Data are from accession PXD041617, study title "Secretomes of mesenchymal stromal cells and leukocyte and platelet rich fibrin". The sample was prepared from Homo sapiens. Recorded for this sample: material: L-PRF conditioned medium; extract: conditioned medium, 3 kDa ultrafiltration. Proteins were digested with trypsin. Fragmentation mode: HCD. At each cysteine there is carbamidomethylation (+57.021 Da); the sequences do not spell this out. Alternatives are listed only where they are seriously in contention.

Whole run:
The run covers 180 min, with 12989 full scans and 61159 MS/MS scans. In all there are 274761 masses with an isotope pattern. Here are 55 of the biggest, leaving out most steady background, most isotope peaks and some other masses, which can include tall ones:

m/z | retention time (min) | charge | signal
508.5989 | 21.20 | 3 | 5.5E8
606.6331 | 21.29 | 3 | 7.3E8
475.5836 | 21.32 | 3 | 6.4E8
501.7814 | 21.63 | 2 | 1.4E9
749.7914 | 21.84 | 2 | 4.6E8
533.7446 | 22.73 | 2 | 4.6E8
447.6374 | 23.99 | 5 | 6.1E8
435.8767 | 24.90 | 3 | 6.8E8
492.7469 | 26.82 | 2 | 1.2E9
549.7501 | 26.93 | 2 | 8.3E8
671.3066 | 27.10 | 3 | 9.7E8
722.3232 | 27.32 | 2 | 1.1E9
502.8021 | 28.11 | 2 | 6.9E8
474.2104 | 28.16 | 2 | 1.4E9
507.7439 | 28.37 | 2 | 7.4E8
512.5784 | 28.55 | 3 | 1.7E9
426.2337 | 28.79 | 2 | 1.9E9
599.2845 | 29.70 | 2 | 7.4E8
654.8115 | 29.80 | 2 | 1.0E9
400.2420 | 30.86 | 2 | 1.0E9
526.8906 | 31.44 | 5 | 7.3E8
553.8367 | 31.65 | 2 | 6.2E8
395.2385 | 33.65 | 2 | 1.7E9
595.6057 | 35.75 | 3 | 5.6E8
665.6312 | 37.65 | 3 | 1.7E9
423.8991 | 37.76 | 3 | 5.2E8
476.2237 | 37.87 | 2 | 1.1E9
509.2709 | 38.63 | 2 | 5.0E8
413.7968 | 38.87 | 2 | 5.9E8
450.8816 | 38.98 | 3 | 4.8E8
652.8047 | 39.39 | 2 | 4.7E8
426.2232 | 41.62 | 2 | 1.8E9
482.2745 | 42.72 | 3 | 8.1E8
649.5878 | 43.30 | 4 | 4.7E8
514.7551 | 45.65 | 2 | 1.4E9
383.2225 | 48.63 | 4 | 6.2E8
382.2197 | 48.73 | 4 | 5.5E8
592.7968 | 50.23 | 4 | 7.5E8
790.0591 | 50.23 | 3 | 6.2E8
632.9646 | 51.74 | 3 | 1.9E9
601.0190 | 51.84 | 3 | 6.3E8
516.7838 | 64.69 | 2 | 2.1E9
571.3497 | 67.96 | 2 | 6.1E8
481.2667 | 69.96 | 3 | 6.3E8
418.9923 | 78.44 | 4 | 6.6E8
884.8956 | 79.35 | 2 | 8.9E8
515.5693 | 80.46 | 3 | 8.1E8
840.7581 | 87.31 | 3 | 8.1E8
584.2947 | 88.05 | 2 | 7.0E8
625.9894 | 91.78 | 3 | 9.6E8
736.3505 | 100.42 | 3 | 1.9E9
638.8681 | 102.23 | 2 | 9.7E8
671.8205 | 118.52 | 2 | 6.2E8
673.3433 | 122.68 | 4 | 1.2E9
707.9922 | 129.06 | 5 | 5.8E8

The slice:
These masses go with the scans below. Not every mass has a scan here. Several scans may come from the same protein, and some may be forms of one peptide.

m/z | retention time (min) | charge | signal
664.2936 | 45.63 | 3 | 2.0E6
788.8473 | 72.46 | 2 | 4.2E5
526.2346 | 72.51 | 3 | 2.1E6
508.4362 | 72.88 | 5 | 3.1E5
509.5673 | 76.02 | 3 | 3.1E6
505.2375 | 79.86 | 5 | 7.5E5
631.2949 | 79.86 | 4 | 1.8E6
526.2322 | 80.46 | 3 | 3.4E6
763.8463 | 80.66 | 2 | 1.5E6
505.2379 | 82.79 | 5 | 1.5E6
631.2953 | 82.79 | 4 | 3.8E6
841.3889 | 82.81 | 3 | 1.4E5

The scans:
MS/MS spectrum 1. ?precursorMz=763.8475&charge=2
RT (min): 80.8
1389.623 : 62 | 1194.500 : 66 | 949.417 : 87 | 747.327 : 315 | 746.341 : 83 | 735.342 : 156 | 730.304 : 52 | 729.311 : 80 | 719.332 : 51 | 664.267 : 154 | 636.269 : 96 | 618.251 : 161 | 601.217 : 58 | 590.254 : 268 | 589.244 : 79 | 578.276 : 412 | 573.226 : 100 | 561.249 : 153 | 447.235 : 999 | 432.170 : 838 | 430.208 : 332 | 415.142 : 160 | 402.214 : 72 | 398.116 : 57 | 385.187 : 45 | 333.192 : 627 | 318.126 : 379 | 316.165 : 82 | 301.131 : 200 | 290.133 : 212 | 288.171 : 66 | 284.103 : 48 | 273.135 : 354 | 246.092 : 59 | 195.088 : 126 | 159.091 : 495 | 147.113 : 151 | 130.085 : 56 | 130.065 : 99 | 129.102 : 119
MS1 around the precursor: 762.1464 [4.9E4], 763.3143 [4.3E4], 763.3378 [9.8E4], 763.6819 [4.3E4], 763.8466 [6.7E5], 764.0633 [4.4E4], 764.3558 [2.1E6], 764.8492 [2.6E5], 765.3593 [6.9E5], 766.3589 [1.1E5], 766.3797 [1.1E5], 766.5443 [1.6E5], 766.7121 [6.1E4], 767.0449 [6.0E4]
Plausible peptides: {"HGT(-h2o)DDGVVWMNWK": "35%", "HGTD(-h2o)DGVVWMNWK": "25%", "HGTDD(-h2o)GVVWMNWK": "25%"}
Assigned peaks for the leading candidate: y1-H2O = 129.10; y1-NH3 = 130.09; y1 = 147.11; immonium W = 159.09; b2 = 195.09; int(MN) = 246.09; int(NW-CO) = 273.14; int(WM-CO) = 290.13; int(NW) = 301.13; y2-NH3 = 316.17; int(WM) = 318.13; y2 = 333.19; y3-NH3 = 430.21; int(WMN) = 432.17; y3 = 447.24; y4-NH3 = 561.25; y4 = 578.28; b11-NH3++ = 589.24; int(WMNW) = 618.25; a7 = 636.27; b7 = 664.27; y5-NH3 = 747.33; b9 = 949.42; b11 = 1194.50; y12 = 1389.62

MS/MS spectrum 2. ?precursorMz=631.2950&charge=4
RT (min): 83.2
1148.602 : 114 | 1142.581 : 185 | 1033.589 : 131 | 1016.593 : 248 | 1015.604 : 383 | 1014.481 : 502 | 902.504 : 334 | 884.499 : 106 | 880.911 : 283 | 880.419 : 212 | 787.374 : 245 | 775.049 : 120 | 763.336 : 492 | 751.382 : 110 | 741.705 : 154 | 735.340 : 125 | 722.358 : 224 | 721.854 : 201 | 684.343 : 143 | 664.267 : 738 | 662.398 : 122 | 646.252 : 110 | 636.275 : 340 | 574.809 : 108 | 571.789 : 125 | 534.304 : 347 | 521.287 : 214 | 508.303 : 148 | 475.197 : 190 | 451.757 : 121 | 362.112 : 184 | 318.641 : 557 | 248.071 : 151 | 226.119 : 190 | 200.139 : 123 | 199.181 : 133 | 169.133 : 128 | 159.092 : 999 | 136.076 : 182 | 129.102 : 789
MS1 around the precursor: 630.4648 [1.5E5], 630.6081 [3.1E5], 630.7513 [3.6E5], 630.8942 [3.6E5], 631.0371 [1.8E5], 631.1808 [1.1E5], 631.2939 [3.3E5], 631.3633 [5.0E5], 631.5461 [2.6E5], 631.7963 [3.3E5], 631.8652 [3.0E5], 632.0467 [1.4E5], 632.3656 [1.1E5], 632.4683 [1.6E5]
Plausible peptides: {"HGT(-h2o)DDGVVWMNWKGSWYSMRK": "15%", "HGTD(-h2o)DGVVWMNWKGSWYSMRK": "10%", "HGTDD(-h2o)GVVWMNWKGSWYSMRK": "10%"}
Assigned peaks for the leading candidate: y1-H2O = 129.10; immonium Y = 136.08; immonium W = 159.09; y4 = 521.29; y9++ = 571.79; a7 = 636.28; b7-H2O = 646.25; b7 = 664.27; y5 = 684.34; y11++ = 721.85; y11++ isotope = 722.36; a8 = 735.34; b8 = 763.34; y12++ = 787.37; y13++ = 880.42; y8 = 1014.48; y9 = 1142.58

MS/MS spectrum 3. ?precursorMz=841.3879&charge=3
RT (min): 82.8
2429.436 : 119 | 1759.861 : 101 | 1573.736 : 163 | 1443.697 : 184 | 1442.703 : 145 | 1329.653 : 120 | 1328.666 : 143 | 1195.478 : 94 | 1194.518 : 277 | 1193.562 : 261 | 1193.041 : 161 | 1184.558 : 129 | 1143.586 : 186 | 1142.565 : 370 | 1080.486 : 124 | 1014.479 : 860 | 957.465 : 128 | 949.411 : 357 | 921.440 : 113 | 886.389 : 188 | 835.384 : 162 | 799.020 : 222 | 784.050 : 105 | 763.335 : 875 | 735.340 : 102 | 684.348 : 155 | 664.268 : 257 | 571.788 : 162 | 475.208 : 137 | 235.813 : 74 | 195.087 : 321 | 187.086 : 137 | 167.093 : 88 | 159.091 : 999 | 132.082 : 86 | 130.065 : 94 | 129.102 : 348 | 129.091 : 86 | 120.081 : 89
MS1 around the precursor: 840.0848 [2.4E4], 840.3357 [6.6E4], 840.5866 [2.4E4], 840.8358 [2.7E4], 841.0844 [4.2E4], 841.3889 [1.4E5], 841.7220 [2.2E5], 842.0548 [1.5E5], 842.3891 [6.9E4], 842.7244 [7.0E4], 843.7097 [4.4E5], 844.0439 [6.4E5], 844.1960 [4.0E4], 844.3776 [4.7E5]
Plausible peptides: {"HGT(-h2o)DDGVVWMNWKGSWYSMRK": "35%", "HGTD(-h2o)DGVVWMNWKGSWYSMRK": "25%", "HGTDD(-h2o)GVVWMNWKGSWYSMRK": "25%"}
Assigned peaks for the leading candidate: y1-H2O = 129.10; immonium W = 159.09; a2 = 167.09; b2 = 195.09; b9++ = 475.21; y9++ = 571.79; b7 = 664.27; y5 = 684.35; a8 = 735.34; b8 = 763.34; p-H2O+++ = 835.38; y14-NH3++ = 921.44; b9 = 949.41; y7 = 957.47; y8 = 1014.48; y9 = 1142.57; y20-NH3++ = 1184.56; y20++ = 1193.04; b11 = 1194.52; y10 = 1328.67; y11 = 1442.70; y11 isotope = 1443.70; y12 = 1573.74

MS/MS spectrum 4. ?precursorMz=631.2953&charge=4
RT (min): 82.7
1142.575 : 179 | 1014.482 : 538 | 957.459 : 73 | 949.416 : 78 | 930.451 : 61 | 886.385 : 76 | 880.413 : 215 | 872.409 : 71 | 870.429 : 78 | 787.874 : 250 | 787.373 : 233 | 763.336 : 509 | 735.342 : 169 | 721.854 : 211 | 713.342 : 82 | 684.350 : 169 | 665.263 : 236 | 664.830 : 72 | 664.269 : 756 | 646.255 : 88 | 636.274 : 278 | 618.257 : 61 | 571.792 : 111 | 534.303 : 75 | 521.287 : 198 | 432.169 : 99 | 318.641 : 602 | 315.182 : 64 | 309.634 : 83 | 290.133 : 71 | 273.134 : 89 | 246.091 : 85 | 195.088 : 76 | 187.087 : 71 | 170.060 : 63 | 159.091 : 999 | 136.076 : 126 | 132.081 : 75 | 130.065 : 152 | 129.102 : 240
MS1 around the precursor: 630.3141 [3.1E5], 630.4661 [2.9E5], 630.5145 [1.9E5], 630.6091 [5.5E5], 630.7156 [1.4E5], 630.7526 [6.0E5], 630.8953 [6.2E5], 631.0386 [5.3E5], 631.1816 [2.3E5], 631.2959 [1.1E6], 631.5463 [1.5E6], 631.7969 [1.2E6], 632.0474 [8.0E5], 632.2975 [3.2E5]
Plausible peptides: {"HGT(-h2o)DDGVVWMNWKGSWYSMRK": "35%", "HGTD(-h2o)DGVVWMNWKGSWYSMRK": "25%", "HGTDD(-h2o)GVVWMNWKGSWYSMRK": "25%"}
Assigned peaks for the leading candidate: y1-H2O = 129.10; immonium Y = 136.08; immonium W = 159.09; b2 = 195.09; int(MN) = 246.09; int(WK) = 315.18; int(WMN) = 432.17; y4 = 521.29; y9++ = 571.79; a7 = 636.27; b7-H2O = 646.26; b7 = 664.27; y10++ = 664.83; y5 = 684.35; y11-NH3++ = 713.34; y11++ = 721.85; a8 = 735.34; b8 = 763.34; y12++ = 787.37; y12++ isotope = 787.87; y6 = 870.43; y13++ = 880.41; b9 = 949.42; y7 = 957.46; y8 = 1014.48; y9 = 1142.58

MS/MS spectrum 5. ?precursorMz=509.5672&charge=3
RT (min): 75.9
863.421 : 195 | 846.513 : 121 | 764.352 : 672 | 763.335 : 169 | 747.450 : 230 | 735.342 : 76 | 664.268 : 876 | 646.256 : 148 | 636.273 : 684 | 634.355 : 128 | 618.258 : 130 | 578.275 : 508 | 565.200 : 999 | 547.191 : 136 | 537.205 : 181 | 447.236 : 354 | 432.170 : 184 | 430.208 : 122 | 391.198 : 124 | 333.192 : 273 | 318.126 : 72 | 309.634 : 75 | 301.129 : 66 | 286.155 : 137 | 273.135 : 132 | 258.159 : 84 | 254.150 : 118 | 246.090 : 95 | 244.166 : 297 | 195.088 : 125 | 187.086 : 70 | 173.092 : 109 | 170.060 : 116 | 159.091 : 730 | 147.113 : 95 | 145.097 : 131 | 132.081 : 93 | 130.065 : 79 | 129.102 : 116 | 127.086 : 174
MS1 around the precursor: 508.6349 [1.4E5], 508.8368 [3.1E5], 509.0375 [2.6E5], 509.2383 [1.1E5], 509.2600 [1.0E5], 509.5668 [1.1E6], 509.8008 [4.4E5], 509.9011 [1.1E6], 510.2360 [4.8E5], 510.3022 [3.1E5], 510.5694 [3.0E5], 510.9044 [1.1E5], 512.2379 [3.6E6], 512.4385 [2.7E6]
Plausible peptides: {"HGT(-h2o)DDGVVWMNWK": "35%", "HGTD(-h2o)DGVVWMNWK": "25%", "HGTDD(-h2o)GVVWMNWK": "25%"}
Assigned peaks for the leading candidate: y1-H2O = 129.10; y1 = 147.11; immonium W = 159.09; b2 = 195.09; int(MN) = 246.09; int(VW-CO) = 258.16; int(NW-CO) = 273.14; int(VW) = 286.16; int(NW) = 301.13; int(WM) = 318.13; y2 = 333.19; y3-NH3 = 430.21; int(WMN) = 432.17; y3 = 447.24; a6 = 537.21; b6-H2O = 547.19; b6 = 565.20; y4 = 578.28; a7 = 636.27; b7-H2O = 646.26; b7 = 664.27; a8 = 735.34; b8 = 763.34; y5 = 764.35; y6 = 863.42

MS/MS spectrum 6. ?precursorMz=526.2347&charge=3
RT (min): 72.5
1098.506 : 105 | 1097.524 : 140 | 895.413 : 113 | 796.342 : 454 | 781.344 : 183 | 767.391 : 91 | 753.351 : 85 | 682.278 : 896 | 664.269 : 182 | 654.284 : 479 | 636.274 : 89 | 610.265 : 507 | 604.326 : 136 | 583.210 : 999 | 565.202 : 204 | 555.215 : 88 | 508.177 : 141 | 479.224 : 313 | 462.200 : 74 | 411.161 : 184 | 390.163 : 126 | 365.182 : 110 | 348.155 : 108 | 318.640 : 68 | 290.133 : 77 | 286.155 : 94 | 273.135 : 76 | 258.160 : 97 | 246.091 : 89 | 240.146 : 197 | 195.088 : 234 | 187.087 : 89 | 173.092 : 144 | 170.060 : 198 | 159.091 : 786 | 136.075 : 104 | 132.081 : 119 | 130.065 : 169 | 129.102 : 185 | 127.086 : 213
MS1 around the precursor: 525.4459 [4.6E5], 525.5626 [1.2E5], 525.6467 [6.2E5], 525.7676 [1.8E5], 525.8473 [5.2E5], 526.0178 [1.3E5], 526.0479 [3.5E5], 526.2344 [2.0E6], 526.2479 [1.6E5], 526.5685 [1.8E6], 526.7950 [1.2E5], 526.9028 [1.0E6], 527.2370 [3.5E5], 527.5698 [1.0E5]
Plausible peptides: {"HGTDDGVVWMNW(diox)K": "90%"}
Assigned peaks: y1-H2O = 129.10; immonium W = 159.09; b2 = 195.09; int(MN) = 246.09; int(VW-CO) = 258.16; int(VW) = 286.16; y2-NH3 = 348.16; y2 = 365.18; y5-NH3++ = 390.16; b4 = 411.16; y3-NH3 = 462.20; y3 = 479.22; b5-H2O = 508.18; a6 = 555.22; b6-H2O = 565.20; b6 = 583.21; y4 = 610.27; a7 = 654.28; b7-H2O = 664.27; b7 = 682.28; a8 = 753.35; b8 = 781.34; y5 = 796.34; y6 = 895.41

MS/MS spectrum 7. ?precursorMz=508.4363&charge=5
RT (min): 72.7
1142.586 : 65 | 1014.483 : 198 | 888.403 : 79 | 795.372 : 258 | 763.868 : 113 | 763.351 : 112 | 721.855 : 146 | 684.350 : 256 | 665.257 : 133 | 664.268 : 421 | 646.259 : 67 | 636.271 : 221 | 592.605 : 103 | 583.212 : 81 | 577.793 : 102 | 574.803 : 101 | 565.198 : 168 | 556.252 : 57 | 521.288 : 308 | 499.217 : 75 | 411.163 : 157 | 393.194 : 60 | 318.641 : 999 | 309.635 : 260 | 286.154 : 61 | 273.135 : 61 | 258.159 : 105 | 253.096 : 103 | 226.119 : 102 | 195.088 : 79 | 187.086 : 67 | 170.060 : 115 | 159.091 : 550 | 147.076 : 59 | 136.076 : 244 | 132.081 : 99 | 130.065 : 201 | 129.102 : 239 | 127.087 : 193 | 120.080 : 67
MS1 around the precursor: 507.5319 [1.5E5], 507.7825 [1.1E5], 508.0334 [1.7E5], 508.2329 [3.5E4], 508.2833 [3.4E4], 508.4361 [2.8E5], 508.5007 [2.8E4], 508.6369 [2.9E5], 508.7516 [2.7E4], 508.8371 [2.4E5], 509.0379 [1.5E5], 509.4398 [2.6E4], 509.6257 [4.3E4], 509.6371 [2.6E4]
Plausible peptides: {"HGTDD(-h2o)GVVWM(ox)NWKGSWYSMRK": "60%", "HGT(-h2o)DDGVVWM(ox)NWKGSWYSMRK": "10%", "HGTD(-h2o)DGVVWM(ox)NWKGSWYSMRK": "5%"}
Assigned peaks for the leading candidate: y1-H2O = 129.10; immonium Y = 136.08; immonium W = 159.09; b2 = 195.09; int(VW-CO) = 258.16; int(VW) = 286.15; b4 = 411.16; y4 = 521.29; b6 = 565.20; y13+++ = 592.61; a7 = 636.27; b7-H2O = 646.26; b7 = 664.27; y5 = 684.35; y11++ = 721.86; y12++ = 795.37; y13++ = 888.40; y8 = 1014.48; y9 = 1142.59

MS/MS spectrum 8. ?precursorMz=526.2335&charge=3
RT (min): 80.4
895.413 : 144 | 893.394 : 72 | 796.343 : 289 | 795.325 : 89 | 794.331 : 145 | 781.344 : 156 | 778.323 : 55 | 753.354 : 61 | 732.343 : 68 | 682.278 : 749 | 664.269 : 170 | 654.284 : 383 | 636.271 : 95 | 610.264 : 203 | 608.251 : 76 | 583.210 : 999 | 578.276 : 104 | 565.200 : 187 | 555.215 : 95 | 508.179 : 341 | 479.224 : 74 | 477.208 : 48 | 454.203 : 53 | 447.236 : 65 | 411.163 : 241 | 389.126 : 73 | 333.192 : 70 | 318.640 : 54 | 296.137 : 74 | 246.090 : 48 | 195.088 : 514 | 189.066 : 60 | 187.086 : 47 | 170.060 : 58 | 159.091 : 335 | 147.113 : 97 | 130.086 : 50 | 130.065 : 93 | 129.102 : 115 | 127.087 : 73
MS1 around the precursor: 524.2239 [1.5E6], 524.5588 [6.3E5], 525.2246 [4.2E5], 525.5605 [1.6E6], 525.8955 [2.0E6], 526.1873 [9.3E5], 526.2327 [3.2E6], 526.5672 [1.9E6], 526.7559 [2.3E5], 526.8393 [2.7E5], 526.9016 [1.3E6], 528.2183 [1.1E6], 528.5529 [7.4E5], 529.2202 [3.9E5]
Same precursor as scan 6, but 8 min later. A modification may sit on another residue here, which would move the fragments between the two sites. The peaks in common include scan 6's b2, b4, b6, b7, b8, y5 and y6.
Plausible peptides: {"HGTDDGVVW(diox)MNWK": "60%", "HGTDDGVVWM(diox)NWK": "20%", "HGTDDGVVWMNW(diox)K": "5%"}
Assigned peaks for the leading candidate: y1-H2O = 129.10; y1-NH3 = 130.09; y1 = 147.11; immonium W = 159.09; b2 = 195.09; int(MN) = 246.09; b3 = 296.14; y2 = 333.19; b4 = 411.16; y3 = 447.24; b5-H2O = 508.18; a6 = 555.22; b6-H2O = 565.20; y4 = 578.28; b6 = 583.21; a7 = 654.28; b7-H2O = 664.27; b7 = 682.28; a8 = 753.35; b8 = 781.34; y5 = 796.34; y6 = 895.41

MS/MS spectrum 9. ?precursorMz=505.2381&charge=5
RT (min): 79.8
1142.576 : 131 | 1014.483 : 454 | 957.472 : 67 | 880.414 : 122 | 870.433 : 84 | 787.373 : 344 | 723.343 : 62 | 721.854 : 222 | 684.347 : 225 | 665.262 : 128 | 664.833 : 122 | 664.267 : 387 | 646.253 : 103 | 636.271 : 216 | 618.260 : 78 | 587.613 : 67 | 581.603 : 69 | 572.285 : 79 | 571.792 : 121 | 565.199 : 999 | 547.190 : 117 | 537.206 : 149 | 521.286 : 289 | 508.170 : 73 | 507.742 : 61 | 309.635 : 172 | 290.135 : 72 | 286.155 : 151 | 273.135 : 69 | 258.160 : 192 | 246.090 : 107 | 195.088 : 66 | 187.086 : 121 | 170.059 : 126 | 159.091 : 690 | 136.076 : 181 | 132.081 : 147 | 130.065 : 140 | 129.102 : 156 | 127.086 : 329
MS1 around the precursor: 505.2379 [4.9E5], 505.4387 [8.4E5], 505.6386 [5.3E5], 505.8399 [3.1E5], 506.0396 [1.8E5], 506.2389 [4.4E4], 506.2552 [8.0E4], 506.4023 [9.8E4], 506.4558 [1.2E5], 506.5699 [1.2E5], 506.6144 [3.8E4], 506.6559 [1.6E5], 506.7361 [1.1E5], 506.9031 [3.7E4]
Plausible peptides: {"HGT(-h2o)DDGVVWMNWKGSWYSMRK": "35%", "HGTDD(-h2o)GVVWMNWKGSWYSMRK": "25%", "HGTD(-h2o)DGVVWMNWKGSWYSMRK": "25%"}
Assigned peaks for the leading candidate: y1-H2O = 129.10; immonium Y = 136.08; immonium W = 159.09; b2 = 195.09; int(MN) = 246.09; int(VW-CO) = 258.16; int(VW) = 286.16; y8++ = 507.74; y4 = 521.29; a6 = 537.21; b6-H2O = 547.19; b6 = 565.20; y9++ = 571.79; a7 = 636.27; b7-H2O = 646.25; b7 = 664.27; y10++ = 664.83; y5 = 684.35; y11++ = 721.85; y12++ = 787.37; y6 = 870.43; y13++ = 880.41; y8 = 1014.48; y9 = 1142.58

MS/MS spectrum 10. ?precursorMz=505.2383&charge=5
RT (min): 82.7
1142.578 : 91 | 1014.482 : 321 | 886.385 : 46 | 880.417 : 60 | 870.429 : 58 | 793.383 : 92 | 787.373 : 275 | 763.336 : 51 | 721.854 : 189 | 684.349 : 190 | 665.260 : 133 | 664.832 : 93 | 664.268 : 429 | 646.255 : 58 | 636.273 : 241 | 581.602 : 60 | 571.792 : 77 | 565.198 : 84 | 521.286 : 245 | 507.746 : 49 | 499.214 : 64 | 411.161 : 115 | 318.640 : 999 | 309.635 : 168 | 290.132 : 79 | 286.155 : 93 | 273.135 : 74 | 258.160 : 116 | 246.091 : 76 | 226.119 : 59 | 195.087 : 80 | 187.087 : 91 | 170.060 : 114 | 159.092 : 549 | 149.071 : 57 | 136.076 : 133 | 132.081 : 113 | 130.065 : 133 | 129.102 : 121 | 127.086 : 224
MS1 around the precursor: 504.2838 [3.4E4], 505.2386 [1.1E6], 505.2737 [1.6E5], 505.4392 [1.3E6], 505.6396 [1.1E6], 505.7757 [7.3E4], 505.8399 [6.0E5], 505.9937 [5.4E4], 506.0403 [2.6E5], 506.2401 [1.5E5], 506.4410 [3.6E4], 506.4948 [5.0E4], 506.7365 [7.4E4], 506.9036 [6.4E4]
Plausible peptides: {"HGTDD(-h2o)GVVWMNWKGSWYSMRK": "65%", "HGT(-h2o)DDGVVWMNWKGSWYSMRK": "15%", "HGTD(-h2o)DGVVWMNWKGSWYSMRK": "10%"}
Assigned peaks for the leading candidate: y1-H2O = 129.10; immonium Y = 136.08; immonium W = 159.09; b2 = 195.09; int(MN) = 246.09; int(VW-CO) = 258.16; int(VW) = 286.16; b4 = 411.16; y8++ = 507.75; y4 = 521.29; b6 = 565.20; y9++ = 571.79; a7 = 636.27; b7-H2O = 646.26; b7 = 664.27; y10++ = 664.83; y5 = 684.35; y11++ = 721.85; b8 = 763.34; y12++ = 787.37; y6 = 870.43; y13++ = 880.42; y8 = 1014.48; y9 = 1142.58

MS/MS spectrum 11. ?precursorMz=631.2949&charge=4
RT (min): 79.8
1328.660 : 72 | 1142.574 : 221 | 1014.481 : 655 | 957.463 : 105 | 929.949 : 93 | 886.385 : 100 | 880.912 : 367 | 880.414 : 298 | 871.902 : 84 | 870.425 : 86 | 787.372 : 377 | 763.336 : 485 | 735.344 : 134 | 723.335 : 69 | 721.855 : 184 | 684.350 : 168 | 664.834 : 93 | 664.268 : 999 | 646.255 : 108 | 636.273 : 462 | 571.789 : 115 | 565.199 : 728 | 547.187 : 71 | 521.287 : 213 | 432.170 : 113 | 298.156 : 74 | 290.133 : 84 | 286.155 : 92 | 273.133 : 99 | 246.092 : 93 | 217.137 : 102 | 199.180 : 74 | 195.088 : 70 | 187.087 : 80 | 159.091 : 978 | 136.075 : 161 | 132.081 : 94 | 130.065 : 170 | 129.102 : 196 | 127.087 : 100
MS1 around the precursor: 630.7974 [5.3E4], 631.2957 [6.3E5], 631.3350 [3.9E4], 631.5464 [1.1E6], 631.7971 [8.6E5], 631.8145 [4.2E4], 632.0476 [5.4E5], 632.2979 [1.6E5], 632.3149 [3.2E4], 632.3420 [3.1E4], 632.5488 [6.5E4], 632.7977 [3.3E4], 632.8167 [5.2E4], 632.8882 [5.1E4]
Plausible peptides: {"HGT(-h2o)DDGVVWMNWKGSWYSMRK": "35%", "HGTD(-h2o)DGVVWMNWKGSWYSMRK": "25%", "HGTDD(-h2o)GVVWMNWKGSWYSMRK": "25%"}
Assigned peaks for the leading candidate: y1-H2O = 129.10; immonium Y = 136.08; immonium W = 159.09; b2 = 195.09; int(MN) = 246.09; int(VW) = 286.16; int(WMN) = 432.17; y4 = 521.29; b6-H2O = 547.19; b6 = 565.20; y9++ = 571.79; a7 = 636.27; b7-H2O = 646.26; b7 = 664.27; y10++ = 664.83; y5 = 684.35; y11++ = 721.86; a8 = 735.34; b8 = 763.34; y12++ = 787.37; y6 = 870.43; y13-NH3++ = 871.90; y13++ = 880.41; y13++ isotope = 880.91; y14++ = 929.95; y7 = 957.46; y8 = 1014.48; y9 = 1142.57; y10 = 1328.66

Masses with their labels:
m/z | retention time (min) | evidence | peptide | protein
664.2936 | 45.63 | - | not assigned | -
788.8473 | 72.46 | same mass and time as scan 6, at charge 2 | HGTDDGVVWMNW(diox)K | FGB
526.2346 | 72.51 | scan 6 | HGTDDGVVWMNW(diox)K | FGB
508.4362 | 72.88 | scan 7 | HGTDD(-h2o)GVVWM(ox)NWKGSWYSMRK (uncertain) | FGB, if the peptide is right
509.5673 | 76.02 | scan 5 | HGT(-h2o)DDGVVWMNWK (site uncertain) | FGB
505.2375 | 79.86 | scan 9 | HGT(-h2o)DDGVVWMNWKGSWYSMRK (site uncertain) | FGB
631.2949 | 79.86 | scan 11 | HGT(-h2o)DDGVVWMNWKGSWYSMRK (site uncertain) | FGB
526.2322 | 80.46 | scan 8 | HGTDDGVVW(diox)MNWK (site uncertain) | FGB
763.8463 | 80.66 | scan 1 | HGT(-h2o)DDGVVWMNWK (site uncertain) | FGB
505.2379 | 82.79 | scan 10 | HGTDD(-h2o)GVVWMNWKGSWYSMRK (site uncertain) | FGB
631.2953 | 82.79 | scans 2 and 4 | HGT(-h2o)DDGVVWMNWKGSWYSMRK (site uncertain) | FGB
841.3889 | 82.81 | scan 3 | HGT(-h2o)DDGVVWMNWKGSWYSMRK (site uncertain) | FGB

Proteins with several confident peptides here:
- Scans 1, 3, 4, 5, 6, 8, 9, 10 and 11: 2 peptides of Fibrinogen beta chain (FGB, P02675). These scans cover residues 459-479 of its 491 residues. Scans 2 and 7 may belong here too.